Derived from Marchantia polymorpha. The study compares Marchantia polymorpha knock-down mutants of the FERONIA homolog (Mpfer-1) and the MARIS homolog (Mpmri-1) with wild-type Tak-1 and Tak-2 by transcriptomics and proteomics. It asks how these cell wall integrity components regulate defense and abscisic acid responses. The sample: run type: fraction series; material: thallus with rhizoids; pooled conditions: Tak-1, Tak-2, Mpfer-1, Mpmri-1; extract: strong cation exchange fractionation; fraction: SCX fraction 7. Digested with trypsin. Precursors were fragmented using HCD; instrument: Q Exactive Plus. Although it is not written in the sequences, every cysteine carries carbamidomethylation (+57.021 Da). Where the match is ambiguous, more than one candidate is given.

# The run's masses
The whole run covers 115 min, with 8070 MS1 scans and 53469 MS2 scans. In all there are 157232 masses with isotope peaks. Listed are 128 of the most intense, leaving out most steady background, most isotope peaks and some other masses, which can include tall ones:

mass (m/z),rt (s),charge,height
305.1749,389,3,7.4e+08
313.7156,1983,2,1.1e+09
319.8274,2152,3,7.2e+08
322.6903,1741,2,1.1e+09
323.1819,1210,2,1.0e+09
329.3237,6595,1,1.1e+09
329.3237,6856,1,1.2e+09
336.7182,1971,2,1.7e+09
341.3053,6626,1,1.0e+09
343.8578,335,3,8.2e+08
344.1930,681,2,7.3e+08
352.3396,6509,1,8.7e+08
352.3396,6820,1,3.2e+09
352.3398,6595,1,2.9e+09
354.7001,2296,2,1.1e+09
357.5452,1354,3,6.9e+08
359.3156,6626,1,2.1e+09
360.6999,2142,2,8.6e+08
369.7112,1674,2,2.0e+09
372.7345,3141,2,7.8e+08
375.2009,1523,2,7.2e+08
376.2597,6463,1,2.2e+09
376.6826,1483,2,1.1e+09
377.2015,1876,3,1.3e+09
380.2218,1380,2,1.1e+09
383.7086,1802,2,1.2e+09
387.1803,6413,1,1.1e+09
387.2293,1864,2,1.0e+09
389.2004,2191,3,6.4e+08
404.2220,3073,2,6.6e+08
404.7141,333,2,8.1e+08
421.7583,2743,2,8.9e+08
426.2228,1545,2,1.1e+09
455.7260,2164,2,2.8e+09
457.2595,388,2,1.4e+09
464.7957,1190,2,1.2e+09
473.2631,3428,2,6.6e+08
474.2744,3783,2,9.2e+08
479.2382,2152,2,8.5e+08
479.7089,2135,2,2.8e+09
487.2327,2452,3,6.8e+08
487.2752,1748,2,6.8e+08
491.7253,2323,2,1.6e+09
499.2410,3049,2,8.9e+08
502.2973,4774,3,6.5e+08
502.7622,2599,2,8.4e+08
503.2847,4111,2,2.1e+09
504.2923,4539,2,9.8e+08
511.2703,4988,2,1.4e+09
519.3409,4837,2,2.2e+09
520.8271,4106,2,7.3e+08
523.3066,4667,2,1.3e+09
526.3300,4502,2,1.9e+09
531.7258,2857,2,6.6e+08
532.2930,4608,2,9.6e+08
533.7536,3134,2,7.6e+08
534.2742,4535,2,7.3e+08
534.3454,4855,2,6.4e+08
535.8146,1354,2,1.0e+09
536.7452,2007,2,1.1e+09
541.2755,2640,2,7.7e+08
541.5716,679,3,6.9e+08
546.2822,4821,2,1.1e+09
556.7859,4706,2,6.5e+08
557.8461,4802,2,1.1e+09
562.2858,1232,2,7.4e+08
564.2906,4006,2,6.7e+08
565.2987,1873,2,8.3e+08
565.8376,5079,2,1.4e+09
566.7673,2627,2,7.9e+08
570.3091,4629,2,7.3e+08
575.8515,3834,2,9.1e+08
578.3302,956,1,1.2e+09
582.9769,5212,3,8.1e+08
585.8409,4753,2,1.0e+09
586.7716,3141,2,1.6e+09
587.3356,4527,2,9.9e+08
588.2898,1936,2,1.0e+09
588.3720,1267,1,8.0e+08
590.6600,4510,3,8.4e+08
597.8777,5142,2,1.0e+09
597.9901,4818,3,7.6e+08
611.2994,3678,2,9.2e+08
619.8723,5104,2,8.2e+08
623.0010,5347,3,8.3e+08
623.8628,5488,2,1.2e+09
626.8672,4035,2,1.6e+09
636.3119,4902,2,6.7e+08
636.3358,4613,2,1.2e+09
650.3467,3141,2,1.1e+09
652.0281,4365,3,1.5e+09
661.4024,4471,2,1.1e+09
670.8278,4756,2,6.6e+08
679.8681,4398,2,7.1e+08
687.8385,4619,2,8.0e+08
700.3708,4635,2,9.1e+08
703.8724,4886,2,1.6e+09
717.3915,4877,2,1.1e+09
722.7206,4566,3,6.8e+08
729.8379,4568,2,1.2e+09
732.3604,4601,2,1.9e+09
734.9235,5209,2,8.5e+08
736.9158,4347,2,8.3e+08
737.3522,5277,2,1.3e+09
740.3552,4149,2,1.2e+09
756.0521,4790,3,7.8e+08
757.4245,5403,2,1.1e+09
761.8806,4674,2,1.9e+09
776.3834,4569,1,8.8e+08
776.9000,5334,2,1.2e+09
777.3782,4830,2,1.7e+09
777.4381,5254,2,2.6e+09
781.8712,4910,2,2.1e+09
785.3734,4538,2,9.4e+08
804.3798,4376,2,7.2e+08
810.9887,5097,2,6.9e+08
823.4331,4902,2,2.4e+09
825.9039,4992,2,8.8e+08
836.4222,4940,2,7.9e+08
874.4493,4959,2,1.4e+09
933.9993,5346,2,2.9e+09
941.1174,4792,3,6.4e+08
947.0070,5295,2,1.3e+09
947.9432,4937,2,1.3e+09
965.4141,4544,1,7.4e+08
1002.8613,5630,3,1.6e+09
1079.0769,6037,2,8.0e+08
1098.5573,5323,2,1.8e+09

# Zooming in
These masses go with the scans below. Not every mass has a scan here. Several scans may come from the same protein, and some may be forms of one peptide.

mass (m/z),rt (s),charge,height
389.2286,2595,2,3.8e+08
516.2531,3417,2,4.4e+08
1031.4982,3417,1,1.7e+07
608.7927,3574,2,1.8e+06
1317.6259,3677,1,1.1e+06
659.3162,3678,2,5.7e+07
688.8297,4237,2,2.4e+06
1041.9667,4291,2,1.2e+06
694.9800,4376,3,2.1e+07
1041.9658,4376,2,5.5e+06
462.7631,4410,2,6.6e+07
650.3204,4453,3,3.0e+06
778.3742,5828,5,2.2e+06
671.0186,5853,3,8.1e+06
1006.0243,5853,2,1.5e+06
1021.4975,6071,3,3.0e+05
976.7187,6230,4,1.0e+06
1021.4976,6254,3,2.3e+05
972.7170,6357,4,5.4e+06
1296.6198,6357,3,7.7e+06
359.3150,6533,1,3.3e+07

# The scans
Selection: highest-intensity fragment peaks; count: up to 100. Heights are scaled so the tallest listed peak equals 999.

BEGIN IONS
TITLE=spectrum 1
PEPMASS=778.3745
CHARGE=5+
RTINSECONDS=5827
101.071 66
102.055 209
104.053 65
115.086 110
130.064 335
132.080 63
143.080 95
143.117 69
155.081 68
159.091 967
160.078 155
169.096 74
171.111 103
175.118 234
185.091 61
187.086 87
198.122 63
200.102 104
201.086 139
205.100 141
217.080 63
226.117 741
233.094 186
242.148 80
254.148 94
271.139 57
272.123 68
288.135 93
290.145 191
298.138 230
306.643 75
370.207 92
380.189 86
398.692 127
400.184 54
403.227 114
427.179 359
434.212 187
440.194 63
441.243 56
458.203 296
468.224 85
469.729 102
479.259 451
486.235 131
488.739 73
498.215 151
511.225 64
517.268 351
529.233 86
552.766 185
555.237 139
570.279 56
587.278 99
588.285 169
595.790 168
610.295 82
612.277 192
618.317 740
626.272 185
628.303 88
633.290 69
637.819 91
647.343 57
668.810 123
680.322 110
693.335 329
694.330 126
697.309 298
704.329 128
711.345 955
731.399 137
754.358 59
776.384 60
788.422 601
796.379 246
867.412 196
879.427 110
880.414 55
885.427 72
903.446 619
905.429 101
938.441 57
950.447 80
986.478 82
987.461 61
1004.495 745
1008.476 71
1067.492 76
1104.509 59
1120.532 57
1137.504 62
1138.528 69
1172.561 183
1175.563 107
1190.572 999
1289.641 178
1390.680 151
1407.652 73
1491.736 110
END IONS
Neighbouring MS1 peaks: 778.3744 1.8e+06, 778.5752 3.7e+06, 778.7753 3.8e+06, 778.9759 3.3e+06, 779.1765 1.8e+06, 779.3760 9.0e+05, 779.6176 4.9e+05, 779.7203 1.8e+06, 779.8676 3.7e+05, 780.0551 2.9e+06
Putative IDs:
  MTPQPGVPAEEAGAAVAAESSTGTWTTVWTDGLTNLDR [confident]
Source protein: a variant or close relative of Ribulose bisphosphate carboxylase large chain (rbcL, P06292)
Peak annotations: 1190.572 [y10]; 159.091 [Imm-W]; 711.345 [b7]; 1004.495 [y9]; 226.117 [int PQ]; 618.317 [y5]; 903.446 [y8]; 788.422 [y7]; 479.259 [int PQPGV]; 427.179 [int PAEE]; 517.268 [y4]; 693.335 [b7-18]; 458.203 [b4]; 175.118 [y1]; 298.138 [int PAE]; 102.055 [Imm-E]; 612.277 [b6]; 290.145 [y2]; 233.094 [b2]; 1172.561 [y10-18]; 1289.641 [y11]; 595.790 [y10^2]; 1390.680 [y12]; 498.215 [int PAEEA]; 205.100 [a2]; 201.086 [int AE]; 555.237 [int PAEEAG]; 731.399 [y6]; 403.227 [y3]; 1491.736 [y13]; 879.427 [b9]; 115.086 [int AA-28]; 200.102 [int AGA]; 171.111 [int AV]; 587.278 [y10-17^2]; 143.080 [int AA]; 254.148 [int PGV]; 380.189 [int PQPG]; 986.478 [y9-18]; 242.148 [int AAV]; 169.096 [int PA]; 1407.652 [b15]; 1008.476 [b10]; 143.117 [int AV-28]; 272.123 [int AAE]; 155.081 [int PG]; 101.071 [Imm-Q]; 104.053 [Imm-M]; 440.194 [b4-18]; 198.122 [int PQ-28]; 217.080 [int ES]; 987.461 [y9-17]; 271.139 [int AGAA]

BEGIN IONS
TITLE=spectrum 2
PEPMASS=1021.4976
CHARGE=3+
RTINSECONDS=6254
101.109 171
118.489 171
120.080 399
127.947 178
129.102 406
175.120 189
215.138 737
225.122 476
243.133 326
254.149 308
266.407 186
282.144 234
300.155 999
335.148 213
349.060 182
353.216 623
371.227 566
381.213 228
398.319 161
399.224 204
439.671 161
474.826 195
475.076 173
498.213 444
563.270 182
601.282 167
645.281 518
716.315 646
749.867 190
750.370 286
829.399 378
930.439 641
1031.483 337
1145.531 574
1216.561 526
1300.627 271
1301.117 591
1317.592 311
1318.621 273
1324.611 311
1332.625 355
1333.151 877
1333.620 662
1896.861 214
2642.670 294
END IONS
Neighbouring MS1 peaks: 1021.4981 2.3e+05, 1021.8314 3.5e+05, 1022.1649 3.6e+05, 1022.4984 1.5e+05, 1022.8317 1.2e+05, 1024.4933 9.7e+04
Putative IDs:
  ELGVPIVM[Oxidation]HDYLTGGFTANTTLAFYCR [confident]
Source protein: a variant or close relative of Ribulose bisphosphate carboxylase large chain (rbcL, P06292)
Peak annotations: 300.155 [b3]; 215.138 [a2]; 716.315 [y5]; 930.439 [y7]; 1145.531 [y9]; 371.227 [a4]; 1216.561 [y10]; 645.281 [y4]; 225.122 [b2-18]; 498.213 [y3]; 120.080 [Imm-F]; 829.399 [y6]; 1332.625 [y23^2]; 1031.483 [y8]; 243.133 [b2]; 254.149 [int GVP]; 1300.627 [y23-64^2]; 282.144 [b3-18]; 381.213 [b4-18]; 335.148 [y2]; 399.224 [b4]; 175.120 [y1]

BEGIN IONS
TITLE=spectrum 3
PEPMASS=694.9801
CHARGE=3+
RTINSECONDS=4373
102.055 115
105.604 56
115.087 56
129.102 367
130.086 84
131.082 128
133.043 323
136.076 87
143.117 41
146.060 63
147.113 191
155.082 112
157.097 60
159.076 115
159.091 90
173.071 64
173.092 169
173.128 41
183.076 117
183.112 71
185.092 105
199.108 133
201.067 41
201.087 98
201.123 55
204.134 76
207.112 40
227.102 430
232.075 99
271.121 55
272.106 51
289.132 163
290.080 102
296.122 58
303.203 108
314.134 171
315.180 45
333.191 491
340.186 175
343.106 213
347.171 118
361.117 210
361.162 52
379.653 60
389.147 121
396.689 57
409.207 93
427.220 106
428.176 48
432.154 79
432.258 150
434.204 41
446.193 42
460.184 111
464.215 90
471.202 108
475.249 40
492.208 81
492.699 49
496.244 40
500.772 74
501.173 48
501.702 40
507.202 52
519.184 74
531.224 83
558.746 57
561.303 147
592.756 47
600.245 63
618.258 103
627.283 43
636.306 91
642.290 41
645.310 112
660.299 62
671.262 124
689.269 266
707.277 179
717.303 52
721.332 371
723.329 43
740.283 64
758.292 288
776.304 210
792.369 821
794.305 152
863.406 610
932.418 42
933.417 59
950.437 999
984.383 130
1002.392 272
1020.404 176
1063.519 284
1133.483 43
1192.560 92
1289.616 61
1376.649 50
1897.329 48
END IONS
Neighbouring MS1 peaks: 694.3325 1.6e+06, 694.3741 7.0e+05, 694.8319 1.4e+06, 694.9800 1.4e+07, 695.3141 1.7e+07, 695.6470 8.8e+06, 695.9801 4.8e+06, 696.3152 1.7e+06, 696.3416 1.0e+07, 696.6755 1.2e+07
Putative IDs:
  EACKW[Dioxidation]SPELSAACEVWK [probable]
Source protein: a variant or close relative of Ribulose bisphosphate carboxylase large chain (rbcL, P06292)
Peak annotations: 950.437 [y8]; 792.369 [y6]; 863.406 [y7]; 333.191 [y2]; 227.102 [int PE]; 721.332 [y5]; 129.102 [y1-18]; 133.043 [Imm-C(cam)]; 1063.519 [y9]; 1002.392 [b8-18]; 689.269 [b5-18]; 343.106 [b3-18]; 361.117 [b3]; 776.304 [b6-18]; 147.113 [y1]; 707.277 [b5]; 1020.404 [b8]; 340.186 [int PEL]; 314.134 [int SPE]; 173.092 [a2]; 289.132 [int CK]; 794.305 [b6]; 432.258 [y3]; 561.303 [y4]; 199.108 [int PE-28]; 131.082 [int SA-28]; 389.147 [b6-17^2]; 347.171 [int KW[Dioxidation]]; 183.076 [b2-18]; 102.055 [a1]; 159.076 [int SA]; 645.310 [y11^2]; 460.184 [int ACEV]; 471.202 [b4-18]; 427.220 [int SPEL]; 185.092 [int SP]; 290.080 [int CE]; 232.075 [int AC]; 201.087 [b2]; 1192.560 [y10]; 636.306 [y11-18^2]; 159.091 [Imm-W]; 130.086 [y1-17]; 432.154 [int AACE]; 183.112 [int LS-18]; 1289.616 [y11]; 157.097 [int SP-28]; 933.417 [y8-17]; 296.122 [int SPE-18]; 396.689 [y6^2]; 201.123 [int LS]; 507.202 [int CKW[Dioxidation]]; 1376.649 [y12]; 315.180 [y2-18]; 1133.483 [b9]; 932.418 [y8-18]; 173.128 [int LS-28]; 434.204 [int KW[Dioxidation]S]; 501.702 [b8-18^2]

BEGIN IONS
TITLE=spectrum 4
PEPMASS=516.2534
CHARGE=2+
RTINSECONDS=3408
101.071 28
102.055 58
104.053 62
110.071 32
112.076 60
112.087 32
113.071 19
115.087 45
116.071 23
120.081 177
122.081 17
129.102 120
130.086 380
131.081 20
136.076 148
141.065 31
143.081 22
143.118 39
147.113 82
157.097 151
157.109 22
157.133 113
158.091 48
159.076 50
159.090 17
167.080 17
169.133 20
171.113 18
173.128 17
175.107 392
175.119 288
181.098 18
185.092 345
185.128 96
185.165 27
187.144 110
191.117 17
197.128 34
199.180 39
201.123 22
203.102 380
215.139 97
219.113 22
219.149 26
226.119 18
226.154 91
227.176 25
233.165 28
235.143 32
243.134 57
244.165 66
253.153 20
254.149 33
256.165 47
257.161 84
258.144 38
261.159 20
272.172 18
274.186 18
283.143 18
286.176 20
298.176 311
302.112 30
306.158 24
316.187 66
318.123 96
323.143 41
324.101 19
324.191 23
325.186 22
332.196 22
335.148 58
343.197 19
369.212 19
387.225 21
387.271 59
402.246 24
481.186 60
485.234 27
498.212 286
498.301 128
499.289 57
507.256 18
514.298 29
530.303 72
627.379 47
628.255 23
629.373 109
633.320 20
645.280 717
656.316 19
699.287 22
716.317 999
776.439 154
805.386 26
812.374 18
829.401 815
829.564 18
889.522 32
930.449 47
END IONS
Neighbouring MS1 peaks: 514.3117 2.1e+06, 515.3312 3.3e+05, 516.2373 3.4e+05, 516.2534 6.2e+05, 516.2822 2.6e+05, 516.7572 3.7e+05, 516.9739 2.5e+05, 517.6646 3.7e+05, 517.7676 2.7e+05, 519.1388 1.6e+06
Compared with scan 2, this peptide measures about 2030.98 Da lighter. Shared peaks include that scan's y1, y2, y3, y4, y5, y6 and y7.
Putative IDs:
  TTLAFYCR [confident]
Source protein: a variant or close relative of Ribulose bisphosphate carboxylase large chain (rbcL, P06292)
Peak annotations: 716.317 [y5]; 829.401 [y6]; 645.280 [y4]; 175.107 [a2]; 203.102 [b2]; 185.092 [b2-18]; 298.176 [b3-18]; 175.119 [y1]; 498.212 [y3]; 120.081 [Imm-F]; 136.076 [Imm-Y]; 157.133 [int LA-28]; 187.144 [int TL-28]; 215.139 [int TL]; 185.128 [int LA]; 318.123 [y2-17]; 316.187 [b3]; 481.186 [y3-17]; 335.148 [y2]; 158.091 [y1-17]; 930.449 [y7]; 323.143 [y4^2]; 197.128 [int TL-18]; 112.087 [Imm-R-17]; 628.255 [y4-17]; 157.109 [y1-18]; 332.196 [int LAF]; 219.113 [int AF]; 699.287 [y5-17]; 387.225 [b4]; 286.176 [int TLA]; 324.101 [int YC]; 369.212 [b4-18]; 812.374 [y6-17]; 191.117 [int AF-28]

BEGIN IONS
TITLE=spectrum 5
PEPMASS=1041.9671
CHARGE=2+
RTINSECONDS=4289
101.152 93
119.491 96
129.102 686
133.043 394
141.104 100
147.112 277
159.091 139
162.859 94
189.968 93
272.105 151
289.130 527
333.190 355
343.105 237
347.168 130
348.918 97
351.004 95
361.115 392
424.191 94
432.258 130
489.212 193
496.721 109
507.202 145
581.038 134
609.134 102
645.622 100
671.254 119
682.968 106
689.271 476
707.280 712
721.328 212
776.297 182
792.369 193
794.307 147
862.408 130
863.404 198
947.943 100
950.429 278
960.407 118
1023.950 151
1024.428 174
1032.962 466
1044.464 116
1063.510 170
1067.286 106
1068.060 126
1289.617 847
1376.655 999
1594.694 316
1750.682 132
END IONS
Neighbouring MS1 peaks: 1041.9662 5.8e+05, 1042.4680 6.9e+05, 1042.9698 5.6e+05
Same neutral mass as scan 3, in a different charge state. The peaks in common include scan 3's y3, y5, y6, y7, y8, y9, y11 and y12.
Putative IDs:
  EACKW[Dioxidation]SPELSAACEVWK [probable]
Source protein: a variant or close relative of Ribulose bisphosphate carboxylase large chain (rbcL, P06292)
Peak annotations: 1376.655 [y12]; 1289.617 [y11]; 707.280 [b5]; 129.102 [y1-18]; 289.130 [int CK]; 689.271 [b5-18]; 1032.962 [parent-18^2]; 133.043 [Imm-C(cam)]; 361.115 [b3]; 333.190 [y2]; 1594.694 [y13]; 950.429 [y8]; 147.112 [y1]; 343.105 [b3-18]; 721.328 [y5]; 863.404 [y7]; 489.212 [b4]; 792.369 [y6]; 776.297 [b6-18]; 1063.510 [y9]; 794.307 [b6]; 507.202 [int CKW[Dioxidation]]; 159.091 [Imm-W]; 347.168 [int KW[Dioxidation]]; 432.258 [y3]; 960.407 [b16-17^2]

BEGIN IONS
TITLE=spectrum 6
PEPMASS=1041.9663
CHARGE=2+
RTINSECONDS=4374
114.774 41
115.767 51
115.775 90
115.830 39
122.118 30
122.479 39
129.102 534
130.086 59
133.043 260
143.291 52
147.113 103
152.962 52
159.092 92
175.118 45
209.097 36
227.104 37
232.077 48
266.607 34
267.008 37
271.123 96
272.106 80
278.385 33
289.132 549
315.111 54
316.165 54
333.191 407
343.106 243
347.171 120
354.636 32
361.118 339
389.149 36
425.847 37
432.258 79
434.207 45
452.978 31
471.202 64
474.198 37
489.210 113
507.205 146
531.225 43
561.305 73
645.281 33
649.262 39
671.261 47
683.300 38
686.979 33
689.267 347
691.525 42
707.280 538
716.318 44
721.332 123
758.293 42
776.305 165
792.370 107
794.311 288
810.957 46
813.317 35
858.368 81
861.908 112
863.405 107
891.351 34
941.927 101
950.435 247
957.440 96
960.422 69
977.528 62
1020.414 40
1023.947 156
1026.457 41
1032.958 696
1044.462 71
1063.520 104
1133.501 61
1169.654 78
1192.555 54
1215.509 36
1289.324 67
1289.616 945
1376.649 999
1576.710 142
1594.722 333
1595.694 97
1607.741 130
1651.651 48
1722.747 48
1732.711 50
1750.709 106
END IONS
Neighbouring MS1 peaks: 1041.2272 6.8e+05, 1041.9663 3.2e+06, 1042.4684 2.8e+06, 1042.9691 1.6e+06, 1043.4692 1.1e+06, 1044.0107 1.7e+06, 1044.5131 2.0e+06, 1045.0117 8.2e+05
The same neutral mass as scan 3, at another charge and at about the same time. Recurring here: scan 3's y5, y6, y7, y8, y9, y10, y11 and y12.
Putative IDs:
  EACKW[Dioxidation]SPELSAACEVWK [probable]
Source protein: a variant or close relative of Ribulose bisphosphate carboxylase large chain (rbcL, P06292)
Peak annotations: 1376.649 [y12]; 1289.616 [y11]; 1032.958 [parent-18^2]; 289.132 [int CK]; 707.280 [b5]; 129.102 [y1-18]; 333.191 [y2]; 689.267 [b5-18]; 361.118 [b3]; 1594.722 [y13]; 794.311 [b6]; 133.043 [Imm-C(cam)]; 950.435 [y8]; 343.106 [b3-18]; 776.305 [b6-18]; 1576.710 [y13-18]; 721.332 [y5]; 347.171 [int KW[Dioxidation]]; 489.210 [b4]; 861.908 [y14^2]; 792.370 [y6]; 863.405 [y7]; 1063.520 [y9]; 147.113 [y1]; 941.927 [y15^2]; 159.092 [Imm-W]; 432.258 [y3]; 561.305 [y4]; 471.202 [b4-18]; 1133.501 [b9]; 130.086 [y1-17]; 1192.555 [y10]; 316.165 [y2-17]; 1732.711 [b15-18]; 1651.651 [b14]; 232.077 [int AC]; 1020.414 [b8]; 227.104 [int PE]; 389.149 [int CEV]; 891.351 [b7]

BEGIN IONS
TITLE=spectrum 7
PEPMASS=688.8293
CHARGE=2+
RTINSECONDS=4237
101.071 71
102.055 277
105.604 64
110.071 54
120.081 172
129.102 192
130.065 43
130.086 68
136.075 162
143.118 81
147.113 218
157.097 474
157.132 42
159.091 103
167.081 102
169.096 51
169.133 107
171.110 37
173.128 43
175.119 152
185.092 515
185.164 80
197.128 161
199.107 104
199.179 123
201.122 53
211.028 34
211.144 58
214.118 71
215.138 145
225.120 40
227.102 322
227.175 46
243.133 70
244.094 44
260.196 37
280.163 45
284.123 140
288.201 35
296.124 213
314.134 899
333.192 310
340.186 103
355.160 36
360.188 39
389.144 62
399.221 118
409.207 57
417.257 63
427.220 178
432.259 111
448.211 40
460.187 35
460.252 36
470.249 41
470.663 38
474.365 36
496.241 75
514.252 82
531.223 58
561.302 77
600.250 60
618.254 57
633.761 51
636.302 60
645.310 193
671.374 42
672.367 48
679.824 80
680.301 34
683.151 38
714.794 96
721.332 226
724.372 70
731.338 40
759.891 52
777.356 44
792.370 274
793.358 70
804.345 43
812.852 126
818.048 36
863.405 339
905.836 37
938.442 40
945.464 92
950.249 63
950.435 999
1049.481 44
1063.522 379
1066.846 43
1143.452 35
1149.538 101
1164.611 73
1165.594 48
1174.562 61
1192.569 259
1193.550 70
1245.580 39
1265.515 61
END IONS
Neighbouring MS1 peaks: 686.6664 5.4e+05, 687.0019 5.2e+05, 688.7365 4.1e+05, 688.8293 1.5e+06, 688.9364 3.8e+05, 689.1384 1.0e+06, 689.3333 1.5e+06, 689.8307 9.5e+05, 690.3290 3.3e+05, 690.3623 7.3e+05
Against scan 6, the neutral mass is about 706.27 Da lighter. Recurring here: that scan's y3, y4, y5, y6, y7, y8, y9 and y10. Shifted by that mass: scan 6's b8 to 314.134 (b3 here), b9 to 427.220 (b4 here).
Putative IDs:
  SPELSAACEVWK [confident]
Source protein: a variant or close relative of Ribulose bisphosphate carboxylase large chain (rbcL, P06292)
Peak annotations: 950.435 [y8]; 314.134 [b3]; 185.092 [b2]; 157.097 [a2]; 1063.522 [y9]; 863.405 [y7]; 227.102 [int PE]; 333.192 [y2]; 102.055 [Imm-E]; 792.370 [y6]; 1192.569 [y10]; 721.332 [y5]; 147.113 [y1]; 296.124 [b3-18]; 645.310 [y11^2]; 129.102 [y1-18]; 427.220 [b4]; 215.138 [int EL-28]; 399.221 [a4]; 432.259 [y3]; 199.107 [int PE-28]; 340.186 [int PEL]; 159.091 [Imm-W]; 167.081 [b2-18]; 514.252 [b5]; 679.824 [parent-18^2]; 561.302 [y4]; 496.241 [b5-18]; 243.133 [int EL]; 130.086 [y1-17]; 1174.562 [y10-18]; 636.302 [y11-18^2]; 409.207 [b4-18]; 201.122 [int LS]; 173.128 [int LS-28]; 460.187 [int ACEV]

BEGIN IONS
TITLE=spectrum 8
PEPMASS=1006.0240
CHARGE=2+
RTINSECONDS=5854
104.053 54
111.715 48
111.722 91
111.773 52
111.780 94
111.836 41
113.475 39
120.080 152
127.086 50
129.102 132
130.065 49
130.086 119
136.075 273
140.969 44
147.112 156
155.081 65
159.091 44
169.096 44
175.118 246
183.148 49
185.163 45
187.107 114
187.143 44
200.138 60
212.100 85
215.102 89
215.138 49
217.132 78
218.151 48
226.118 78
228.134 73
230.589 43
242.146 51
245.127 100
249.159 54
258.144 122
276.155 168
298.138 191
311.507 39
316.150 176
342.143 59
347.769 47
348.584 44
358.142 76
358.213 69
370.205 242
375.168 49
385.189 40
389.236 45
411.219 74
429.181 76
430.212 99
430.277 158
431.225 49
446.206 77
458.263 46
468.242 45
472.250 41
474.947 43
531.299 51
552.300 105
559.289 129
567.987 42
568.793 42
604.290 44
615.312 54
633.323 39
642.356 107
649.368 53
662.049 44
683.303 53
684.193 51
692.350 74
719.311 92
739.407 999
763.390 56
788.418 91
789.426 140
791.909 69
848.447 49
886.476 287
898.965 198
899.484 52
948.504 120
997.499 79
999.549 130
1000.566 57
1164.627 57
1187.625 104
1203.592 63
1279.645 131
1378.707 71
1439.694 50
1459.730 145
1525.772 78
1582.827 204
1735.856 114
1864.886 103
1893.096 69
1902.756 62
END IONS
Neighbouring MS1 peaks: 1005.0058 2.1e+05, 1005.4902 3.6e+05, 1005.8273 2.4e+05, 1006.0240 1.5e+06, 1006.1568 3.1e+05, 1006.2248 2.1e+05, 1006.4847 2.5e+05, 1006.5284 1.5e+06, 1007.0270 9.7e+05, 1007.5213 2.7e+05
Putative IDs:
  DVTLGFVDLLRDDYIEK [confident]
Source protein: a variant or close relative of Ribulose bisphosphate carboxylase large chain (rbcL, P06292)
Peak annotations: 136.075 [Imm-Y]; 1582.827 [y13]; 898.965 [y15^2]; 298.138 [b3-18]; 316.150 [b3]; 276.155 [y2]; 147.112 [y1]; 120.080 [Imm-F]; 1459.730 [b13]; 129.102 [y1-18]; 1279.645 [y10]; 258.144 [y2-18]; 948.504 [y16^2]; 130.086 [y1-17]; 1735.856 [b15]; 187.107 [a2]; 552.300 [y4]; 1864.886 [b16]; 215.102 [b2]; 997.499 [parent-17^2]; 1525.772 [y12]; 411.219 [b4-18]; 1378.707 [y11]; 791.909 [y13^2]; 1164.627 [y9]; 763.390 [y12^2]; 615.312 [b6-18]; 848.447 [y14^2]; 468.242 [b5-18]; 389.236 [y3]; 633.323 [b6]

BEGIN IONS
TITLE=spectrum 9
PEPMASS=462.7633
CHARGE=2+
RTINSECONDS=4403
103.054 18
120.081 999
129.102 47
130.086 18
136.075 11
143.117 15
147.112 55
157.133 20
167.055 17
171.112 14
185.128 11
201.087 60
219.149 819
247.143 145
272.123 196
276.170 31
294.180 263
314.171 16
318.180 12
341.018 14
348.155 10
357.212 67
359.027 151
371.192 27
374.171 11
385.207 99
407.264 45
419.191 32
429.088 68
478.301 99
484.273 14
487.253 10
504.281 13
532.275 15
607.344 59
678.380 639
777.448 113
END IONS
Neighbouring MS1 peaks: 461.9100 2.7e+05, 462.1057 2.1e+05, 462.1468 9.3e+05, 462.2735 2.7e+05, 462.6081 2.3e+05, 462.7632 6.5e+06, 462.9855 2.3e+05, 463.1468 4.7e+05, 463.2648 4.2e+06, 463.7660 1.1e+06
Putative IDs:
  FVAEAIFK [possible]
  FVAEALFK [possible]
The sequence fits with Ile and with Leu.
Source protein: a variant or close relative of Ribulose bisphosphate carboxylase large chain (rbcL, P06292)
Peak annotations, assuming the first: 120.081 [Imm-F]; 219.149 [a2]; 678.380 [y6]; 294.180 [y2]; 272.123 [int AEA]; 247.143 [b2]; 777.448 [y7]; 478.301 [y4]; 385.207 [int AEAI]; 201.087 [int AE]; 607.344 [y5]; 147.112 [y1]; 129.102 [y1-18]; 407.264 [y3]; 276.170 [y2-18]; 371.192 [int VAEA]; 157.133 [int AI-28]; 130.086 [y1-17]; 314.171 [int EAI]; 143.117 [int VA-28]; 171.112 [int VA]; 318.180 [b3]; 185.128 [int AI]

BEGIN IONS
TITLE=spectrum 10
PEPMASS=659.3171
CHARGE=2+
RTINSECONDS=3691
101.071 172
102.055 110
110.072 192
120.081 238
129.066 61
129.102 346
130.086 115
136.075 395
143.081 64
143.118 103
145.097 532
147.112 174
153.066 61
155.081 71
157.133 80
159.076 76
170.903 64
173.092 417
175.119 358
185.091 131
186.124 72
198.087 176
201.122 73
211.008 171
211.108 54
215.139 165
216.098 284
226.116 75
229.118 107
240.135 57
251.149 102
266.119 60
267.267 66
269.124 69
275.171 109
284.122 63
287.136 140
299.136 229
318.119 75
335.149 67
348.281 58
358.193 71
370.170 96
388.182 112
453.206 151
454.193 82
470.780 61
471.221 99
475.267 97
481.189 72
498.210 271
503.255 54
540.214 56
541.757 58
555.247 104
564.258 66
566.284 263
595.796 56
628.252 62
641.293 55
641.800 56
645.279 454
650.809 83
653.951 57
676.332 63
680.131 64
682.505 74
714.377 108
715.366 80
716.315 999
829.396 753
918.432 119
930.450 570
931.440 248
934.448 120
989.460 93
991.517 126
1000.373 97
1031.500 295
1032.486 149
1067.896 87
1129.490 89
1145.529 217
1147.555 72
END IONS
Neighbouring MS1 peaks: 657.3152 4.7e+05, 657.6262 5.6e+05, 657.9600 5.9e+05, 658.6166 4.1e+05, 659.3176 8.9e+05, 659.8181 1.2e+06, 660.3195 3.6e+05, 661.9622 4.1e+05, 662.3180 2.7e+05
Against scan 4, this peptide measures about 286.13 Da heavier. Recurring here: that scan's y1, y2, y3, y4, y5, y6 and y7.
Putative IDs:
  TANTTLAFYCR [confident]
Source protein: a variant or close relative of Ribulose bisphosphate carboxylase large chain (rbcL, P06292)
Peak annotations: 716.315 [y5]; 829.396 [y6]; 930.450 [y7]; 145.097 [a2]; 645.279 [y4]; 173.092 [b2]; 136.075 [Imm-Y]; 175.119 [y1]; 1031.500 [y8]; 216.098 [int NT]; 498.210 [y3]; 120.081 [Imm-F]; 1145.529 [y9]; 198.087 [int NT-18]; 215.139 [int TL]; 287.136 [b3]; 388.182 [b4]; 471.221 [b5-18]; 370.170 [b4-18]; 650.809 [parent-17^2]; 318.119 [y2-17]; 481.189 [y3-17]; 155.081 [b2-18]; 269.124 [b3-18]; 335.149 [y2]; 564.258 [y9-18^2]; 628.252 [y4-17]

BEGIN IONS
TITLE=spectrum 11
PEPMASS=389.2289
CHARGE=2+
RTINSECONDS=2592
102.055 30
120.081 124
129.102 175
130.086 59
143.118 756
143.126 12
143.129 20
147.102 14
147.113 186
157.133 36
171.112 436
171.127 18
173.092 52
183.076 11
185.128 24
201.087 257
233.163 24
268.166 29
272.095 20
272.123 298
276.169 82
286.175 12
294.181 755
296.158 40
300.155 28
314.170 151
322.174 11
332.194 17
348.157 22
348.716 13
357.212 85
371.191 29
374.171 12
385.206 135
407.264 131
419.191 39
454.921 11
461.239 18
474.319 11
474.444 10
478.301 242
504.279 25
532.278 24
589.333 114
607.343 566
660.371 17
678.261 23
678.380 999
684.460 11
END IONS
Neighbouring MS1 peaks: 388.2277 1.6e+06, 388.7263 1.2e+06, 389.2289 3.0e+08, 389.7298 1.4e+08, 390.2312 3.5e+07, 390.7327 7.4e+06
Putative IDs:
  VAEAIFK [possible]
  VAEALFK [possible]
The sequence fits with Ile and with Leu.
Source protein: a variant or close relative of Ribulose bisphosphate carboxylase large chain (rbcL, P06292)
Peak annotations, assuming the first: 678.380 [y6]; 143.118 [a2]; 294.181 [y2]; 607.343 [y5]; 171.112 [b2]; 272.123 [int AEA]; 201.087 [int AE]; 478.301 [y4]; 147.113 [y1]; 129.102 [y1-18]; 314.170 [int EAI]; 385.206 [int AEAI]; 407.264 [y3]; 120.081 [Imm-F]; 589.333 [y5-18]; 276.169 [y2-18]; 130.086 [y1-17]; 173.092 [int AE-28]; 296.158 [int EAI-18]; 157.133 [int AI-28]; 102.055 [Imm-E]; 371.191 [b4]; 300.155 [b3]; 185.128 [int AI]; 461.239 [int EAIF]; 660.371 [y6-18]; 332.194 [int AIF]; 183.076 [int AE-18]

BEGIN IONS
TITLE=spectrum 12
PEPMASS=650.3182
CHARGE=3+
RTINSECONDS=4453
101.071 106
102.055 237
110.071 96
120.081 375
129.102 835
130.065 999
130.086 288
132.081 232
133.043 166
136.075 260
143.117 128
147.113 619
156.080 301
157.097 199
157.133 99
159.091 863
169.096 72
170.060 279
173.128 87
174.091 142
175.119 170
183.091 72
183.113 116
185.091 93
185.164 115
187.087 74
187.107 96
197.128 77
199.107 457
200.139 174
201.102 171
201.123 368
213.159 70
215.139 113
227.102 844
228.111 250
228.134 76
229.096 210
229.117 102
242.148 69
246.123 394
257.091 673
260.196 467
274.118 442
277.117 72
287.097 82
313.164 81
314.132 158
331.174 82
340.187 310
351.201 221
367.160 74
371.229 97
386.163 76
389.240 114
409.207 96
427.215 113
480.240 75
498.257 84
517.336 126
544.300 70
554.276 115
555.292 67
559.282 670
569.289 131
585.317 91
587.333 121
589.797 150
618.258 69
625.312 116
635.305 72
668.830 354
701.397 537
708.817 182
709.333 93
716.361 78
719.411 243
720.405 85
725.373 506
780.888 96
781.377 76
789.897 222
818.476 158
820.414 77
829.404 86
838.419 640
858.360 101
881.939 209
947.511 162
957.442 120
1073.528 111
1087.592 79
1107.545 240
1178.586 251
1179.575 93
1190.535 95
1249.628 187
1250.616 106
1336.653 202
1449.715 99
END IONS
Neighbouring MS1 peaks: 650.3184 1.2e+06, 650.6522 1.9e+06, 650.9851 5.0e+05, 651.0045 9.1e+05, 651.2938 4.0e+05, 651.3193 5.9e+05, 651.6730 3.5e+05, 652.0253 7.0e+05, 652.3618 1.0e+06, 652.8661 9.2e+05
Putative IDs:
  WSPELSAACEVW[Oxidation]KEIK [probable]
Source protein: a variant or close relative of Ribulose bisphosphate carboxylase large chain (rbcL, P06292)
Peak annotations: 159.091 [Imm-W]; 129.102 [y1-18]; 559.282 [y14^3]; 838.419 [y14^2]; 147.113 [y1]; 701.397 [y5-18]; 725.373 [y12^2]; 260.196 [y2]; 274.118 [b2]; 246.123 [a2]; 668.830 [y11^2]; 340.187 [int PEL]; 130.086 [y1-17]; 1178.586 [y9]; 719.411 [y5]; 1107.545 [y8]; 102.055 [Imm-E]; 789.897 [y13^2]; 351.201 [y5-18^2]; 881.939 [y15^2]; 1336.653 [y11]; 1249.628 [y10]; 133.043 [Imm-C(cam)]; 947.511 [y7]; 314.132 [int SPE]; 818.476 [y6]; 589.797 [y9^2]; 569.289 [int PELSAA]; 517.336 [y4]; 625.312 [y10^2]; 554.276 [y8^2]; 389.240 [y3]; 427.215 [int SPEL]; 1449.715 [y12]; 371.229 [y3-18]; 780.888 [y13-18^2]; 829.404 [y14-18^2]; 498.257 [int PELSA]; 716.361 [y12-18^2]; 781.377 [y13-17^2]

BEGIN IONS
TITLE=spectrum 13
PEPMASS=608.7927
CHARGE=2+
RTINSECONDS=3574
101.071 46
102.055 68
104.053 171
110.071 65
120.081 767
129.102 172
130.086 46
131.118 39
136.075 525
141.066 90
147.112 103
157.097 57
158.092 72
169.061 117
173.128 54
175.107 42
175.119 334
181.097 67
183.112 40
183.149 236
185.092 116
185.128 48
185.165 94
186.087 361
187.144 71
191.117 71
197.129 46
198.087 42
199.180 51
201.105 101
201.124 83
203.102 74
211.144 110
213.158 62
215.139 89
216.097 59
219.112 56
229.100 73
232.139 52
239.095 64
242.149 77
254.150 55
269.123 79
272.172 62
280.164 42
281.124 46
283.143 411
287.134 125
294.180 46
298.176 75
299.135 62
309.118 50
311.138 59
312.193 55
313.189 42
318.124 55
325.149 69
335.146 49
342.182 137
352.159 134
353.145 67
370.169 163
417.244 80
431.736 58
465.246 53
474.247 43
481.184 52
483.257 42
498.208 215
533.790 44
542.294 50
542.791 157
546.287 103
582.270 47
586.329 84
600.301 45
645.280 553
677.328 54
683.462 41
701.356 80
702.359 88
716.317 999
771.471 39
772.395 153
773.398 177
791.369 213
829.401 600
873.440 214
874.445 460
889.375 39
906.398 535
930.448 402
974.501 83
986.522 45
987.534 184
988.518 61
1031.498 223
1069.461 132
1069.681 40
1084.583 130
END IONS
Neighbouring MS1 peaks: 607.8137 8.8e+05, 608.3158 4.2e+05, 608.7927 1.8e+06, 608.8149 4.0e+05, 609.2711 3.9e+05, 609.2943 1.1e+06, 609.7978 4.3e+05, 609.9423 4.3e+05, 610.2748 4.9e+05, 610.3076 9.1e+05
Compared with scan 10, this peptide measures about 101.05 Da lighter. The peaks in common include scan 10's y1, y2, y3, y4, y5, y6, y7 and y8. Shifted by that mass: scan 10's b3 to 186.087 (b2 here), b4 to 287.134 (b3 here).
Putative IDs:
  ANTTLAFYCR [confident]
Source protein: a variant or close relative of Ribulose bisphosphate carboxylase large chain (rbcL, P06292)
Peak annotations: 716.317 [y5]; 120.081 [Imm-F]; 829.401 [y6]; 645.280 [y4]; 136.075 [Imm-Y]; 283.143 [int FY-28]; 930.448 [y7]; 186.087 [b2]; 175.119 [y1]; 1031.498 [y8]; 498.208 [y3]; 370.169 [b4-18]; 287.134 [b3]; 169.061 [b2-17]; 185.092 [int TT-18]; 215.139 [int TL]; 701.356 [b7-18]; 269.123 [b3-18]; 203.102 [int TT]; 158.092 [a2]; 187.144 [int TL-28]; 191.117 [int AF-28]; 311.138 [int FY]; 216.097 [int NT]; 219.112 [int AF]; 318.124 [y2-17]; 481.184 [y3-17]; 335.146 [y2]; 185.128 [int LA]; 197.129 [int TL-18]; 483.257 [b5-18]; 198.087 [int NT-18]; 175.107 [int TT-28]

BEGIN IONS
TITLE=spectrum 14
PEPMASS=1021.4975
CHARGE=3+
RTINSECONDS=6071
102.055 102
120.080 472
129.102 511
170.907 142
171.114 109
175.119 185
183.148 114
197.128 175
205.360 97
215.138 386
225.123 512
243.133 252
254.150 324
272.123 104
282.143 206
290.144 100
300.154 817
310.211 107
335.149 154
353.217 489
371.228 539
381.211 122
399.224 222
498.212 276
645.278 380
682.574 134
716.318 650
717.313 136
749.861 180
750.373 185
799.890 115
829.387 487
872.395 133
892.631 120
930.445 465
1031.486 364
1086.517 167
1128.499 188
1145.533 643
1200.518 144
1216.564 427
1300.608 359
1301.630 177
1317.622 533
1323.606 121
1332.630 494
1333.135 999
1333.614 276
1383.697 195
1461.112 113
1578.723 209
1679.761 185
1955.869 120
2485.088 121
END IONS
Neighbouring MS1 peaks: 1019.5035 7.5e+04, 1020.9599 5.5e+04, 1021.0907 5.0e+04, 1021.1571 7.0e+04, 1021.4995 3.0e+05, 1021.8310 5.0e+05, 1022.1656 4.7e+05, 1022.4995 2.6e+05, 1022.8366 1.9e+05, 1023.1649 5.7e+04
Same precursor as scan 2, but 3 min earlier. Recurring here: scan 2's y4, y5, y6, y7, y8, y9, y10 and y23^2.
Putative IDs:
  ELGVPIVM[Oxidation]HDYLTGGFTANTTLAFYCR [confident]
Source protein: a variant or close relative of Ribulose bisphosphate carboxylase large chain (rbcL, P06292)
Peak annotations: 1333.135 [y23^2 M+1]; 300.154 [b3]; 716.318 [y5]; 1145.533 [y9]; 371.228 [a4]; 1317.622 [y11]; 225.123 [b2-18]; 1332.630 [y23^2]; 829.387 [y6]; 120.080 [Imm-F]; 930.445 [y7]; 1216.564 [y10]; 215.138 [a2]; 645.278 [y4]; 1031.486 [y8]; 1300.608 [y11-17]; 254.150 [int GVP]; 498.212 [y3]; 243.133 [b2]; 399.224 [b4]; 1578.723 [y14]; 282.143 [b3-18]; 1383.697 [b12]; 1128.499 [y9-17]; 175.119 [y1]; 1679.761 [y15]; 197.128 [int VP]; 335.149 [y2]; 381.211 [b4-18]; 1323.606 [y23-18^2]; 799.890 [b15^2]; 310.211 [int VPI]; 102.055 [a1]

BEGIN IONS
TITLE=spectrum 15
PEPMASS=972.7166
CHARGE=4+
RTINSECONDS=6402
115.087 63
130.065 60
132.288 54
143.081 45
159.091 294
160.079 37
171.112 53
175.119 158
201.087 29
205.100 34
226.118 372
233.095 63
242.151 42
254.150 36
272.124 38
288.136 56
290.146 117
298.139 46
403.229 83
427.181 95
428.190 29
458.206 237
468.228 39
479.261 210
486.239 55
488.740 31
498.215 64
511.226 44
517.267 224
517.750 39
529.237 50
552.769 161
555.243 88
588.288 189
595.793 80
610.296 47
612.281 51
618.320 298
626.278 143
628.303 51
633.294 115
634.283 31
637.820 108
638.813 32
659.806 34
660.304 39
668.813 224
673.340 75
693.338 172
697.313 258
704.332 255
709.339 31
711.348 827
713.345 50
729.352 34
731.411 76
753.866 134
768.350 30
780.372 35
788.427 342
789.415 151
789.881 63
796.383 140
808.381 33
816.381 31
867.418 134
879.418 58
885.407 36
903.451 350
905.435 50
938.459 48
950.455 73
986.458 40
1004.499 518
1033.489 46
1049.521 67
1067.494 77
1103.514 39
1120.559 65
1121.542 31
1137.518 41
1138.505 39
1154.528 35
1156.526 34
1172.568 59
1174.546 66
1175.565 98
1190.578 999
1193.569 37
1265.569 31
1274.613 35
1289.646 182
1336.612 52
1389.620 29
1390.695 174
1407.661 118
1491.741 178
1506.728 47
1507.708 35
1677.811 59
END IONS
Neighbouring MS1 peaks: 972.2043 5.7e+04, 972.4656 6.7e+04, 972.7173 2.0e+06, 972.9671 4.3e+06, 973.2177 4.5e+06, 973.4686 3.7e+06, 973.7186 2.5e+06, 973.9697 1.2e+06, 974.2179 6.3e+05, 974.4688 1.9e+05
Same neutral mass as scan 1, at another charge, but 10 min later. Recurring here: that scan's y7, y8, y9, y10, y10^2, y11, y12 and y13.
Putative IDs:
  MTPQPGVPAEEAGAAVAAESSTGTWTTVWTDGLTNLDR [confident]
Source protein: a variant or close relative of Ribulose bisphosphate carboxylase large chain (rbcL, P06292)
Peak annotations: 1190.578 [y10]; 711.348 [b7]; 1004.499 [y9]; 226.118 [int PQ]; 903.451 [y8]; 788.427 [y7]; 618.320 [y5]; 159.091 [Imm-W]; 458.206 [b4]; 517.267 [y4]; 479.261 [int PQPGV]; 1289.646 [y11]; 1491.741 [y13]; 1390.695 [y12]; 693.338 [b7-18]; 175.119 [y1]; 1407.661 [b15]; 290.146 [y2]; 427.181 [int PAEE]; 555.243 [int PAEEAG]; 403.229 [y3]; 595.793 [y10^2]; 731.411 [y6]; 115.087 [int AA-28]; 233.095 [b2]; 1677.811 [y14]; 1172.568 [y10-18]; 288.136 [int TW]; 171.112 [int AV]; 1336.612 [b14]; 612.281 [b6]; 1506.728 [b16]; 298.139 [int PAE]; 143.081 [int AA]; 242.151 [int AAV]; 1137.518 [b11]; 272.124 [int AAE]; 254.150 [int PGV]; 205.100 [a2]; 201.087 [int AE]

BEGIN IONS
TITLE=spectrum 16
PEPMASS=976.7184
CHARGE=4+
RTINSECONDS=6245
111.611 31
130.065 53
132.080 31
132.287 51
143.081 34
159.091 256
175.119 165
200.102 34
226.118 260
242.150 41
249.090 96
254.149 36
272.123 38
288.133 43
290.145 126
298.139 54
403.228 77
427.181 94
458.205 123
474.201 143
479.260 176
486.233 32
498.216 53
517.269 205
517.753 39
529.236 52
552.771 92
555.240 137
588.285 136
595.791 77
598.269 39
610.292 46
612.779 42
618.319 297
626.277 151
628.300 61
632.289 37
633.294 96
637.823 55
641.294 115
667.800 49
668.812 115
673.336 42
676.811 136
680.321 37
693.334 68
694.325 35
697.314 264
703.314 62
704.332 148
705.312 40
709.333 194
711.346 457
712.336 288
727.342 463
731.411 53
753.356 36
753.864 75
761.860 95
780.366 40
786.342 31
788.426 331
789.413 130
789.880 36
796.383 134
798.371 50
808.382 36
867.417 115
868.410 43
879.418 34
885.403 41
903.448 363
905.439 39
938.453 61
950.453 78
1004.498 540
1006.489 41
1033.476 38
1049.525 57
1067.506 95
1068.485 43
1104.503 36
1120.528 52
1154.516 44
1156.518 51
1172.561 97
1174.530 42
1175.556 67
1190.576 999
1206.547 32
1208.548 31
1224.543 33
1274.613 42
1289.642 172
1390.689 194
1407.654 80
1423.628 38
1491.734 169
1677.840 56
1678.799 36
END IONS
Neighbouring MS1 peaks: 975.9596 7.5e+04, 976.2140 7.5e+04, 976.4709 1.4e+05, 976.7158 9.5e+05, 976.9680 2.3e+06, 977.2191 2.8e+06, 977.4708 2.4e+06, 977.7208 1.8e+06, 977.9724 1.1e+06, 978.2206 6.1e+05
Against scan 15, this peptide measures about 16.01 Da heavier. Recurring here: that scan's y7, y8, y9, y10, y10^2, y11, y12 and y13. Moved by the same mass: scan 15's b4 to 474.201, b7 to 727.342.
Putative IDs:
  M[Oxidation]TPQPGVPAEEAGAAVAAESSTGTWTTVWTDGLTNLDR [confident]
Source protein: a variant or close relative of Ribulose bisphosphate carboxylase large chain (rbcL, P06292)
Peak annotations: 1190.576 [y10]; 1004.498 [y9]; 727.342 [b7]; 903.448 [y8]; 788.426 [y7]; 618.319 [y5]; 226.118 [int PQ]; 159.091 [Imm-W]; 517.269 [y4]; 709.333 [b7-18]; 1390.689 [y12]; 479.260 [int PQPGV]; 1289.642 [y11]; 1491.734 [y13]; 175.119 [y1]; 474.201 [b4]; 555.240 [int PAEEAG]; 290.145 [y2]; 1172.561 [y10-18]; 249.090 [b2]; 427.181 [int PAEE]; 595.791 [y10^2]; 403.228 [y3]; 298.139 [int PAE]; 731.411 [y6]; 498.216 [int PAEEA]; 1120.528 [y20^2]; 288.133 [int TW]; 242.150 [int AAV]; 272.123 [int AAE]; 254.149 [int PGV]; 143.081 [int AA]; 200.102 [int AGA]; 1224.543 [b12]; 1206.547 [b12-18]

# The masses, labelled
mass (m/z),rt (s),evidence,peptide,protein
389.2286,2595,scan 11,VAEAIFK (I or L uncertain),a variant or close relative of rbcL
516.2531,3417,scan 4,TTLAFYCR,a variant or close relative of rbcL
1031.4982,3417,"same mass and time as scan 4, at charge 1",TTLAFYCR,a variant or close relative of rbcL
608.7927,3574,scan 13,ANTTLAFYCR,a variant or close relative of rbcL
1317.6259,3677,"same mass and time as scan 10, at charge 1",TANTTLAFYCR,a variant or close relative of rbcL
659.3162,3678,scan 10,TANTTLAFYCR,a variant or close relative of rbcL
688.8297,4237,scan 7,SPELSAACEVWK,a variant or close relative of rbcL
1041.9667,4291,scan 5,EACKW[Dioxidation]SPELSAACEVWK,a variant or close relative of rbcL
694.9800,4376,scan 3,EACKW[Dioxidation]SPELSAACEVWK,a variant or close relative of rbcL
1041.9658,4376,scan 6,EACKW[Dioxidation]SPELSAACEVWK,a variant or close relative of rbcL
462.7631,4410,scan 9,FVAEAIFK (I or L uncertain),a variant or close relative of rbcL
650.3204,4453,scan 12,WSPELSAACEVW[Oxidation]KEIK,a variant or close relative of rbcL
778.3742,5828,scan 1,MTPQPGVPAEEAGAAVAAESSTGTWTTVWTDGLTNLDR,a variant or close relative of rbcL
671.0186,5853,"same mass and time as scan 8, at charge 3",DVTLGFVDLLRDDYIEK,a variant or close relative of rbcL
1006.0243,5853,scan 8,DVTLGFVDLLRDDYIEK,a variant or close relative of rbcL
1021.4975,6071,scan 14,ELGVPIVM[Oxidation]HDYLTGGFTANTTLAFYCR,a variant or close relative of rbcL
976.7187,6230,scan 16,M[Oxidation]TPQPGVPAEEAGAAVAAESSTGTWTTVWTDGLTNLDR,a variant or close relative of rbcL
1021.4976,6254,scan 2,ELGVPIVM[Oxidation]HDYLTGGFTANTTLAFYCR,a variant or close relative of rbcL
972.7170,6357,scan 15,MTPQPGVPAEEAGAAVAAESSTGTWTTVWTDGLTNLDR,a variant or close relative of rbcL
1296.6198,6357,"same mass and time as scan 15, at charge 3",MTPQPGVPAEEAGAAVAAESSTGTWTTVWTDGLTNLDR,a variant or close relative of rbcL
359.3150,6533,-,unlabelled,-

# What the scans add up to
- Scans 1, 2, 3, 4, 5, 6, 7, 8, 9, 10, 11, 12, 13, 14, 15 and 16: 11 peptides of Ribulose bisphosphate carboxylase large chain (rbcL, P06292) or of its close relatives.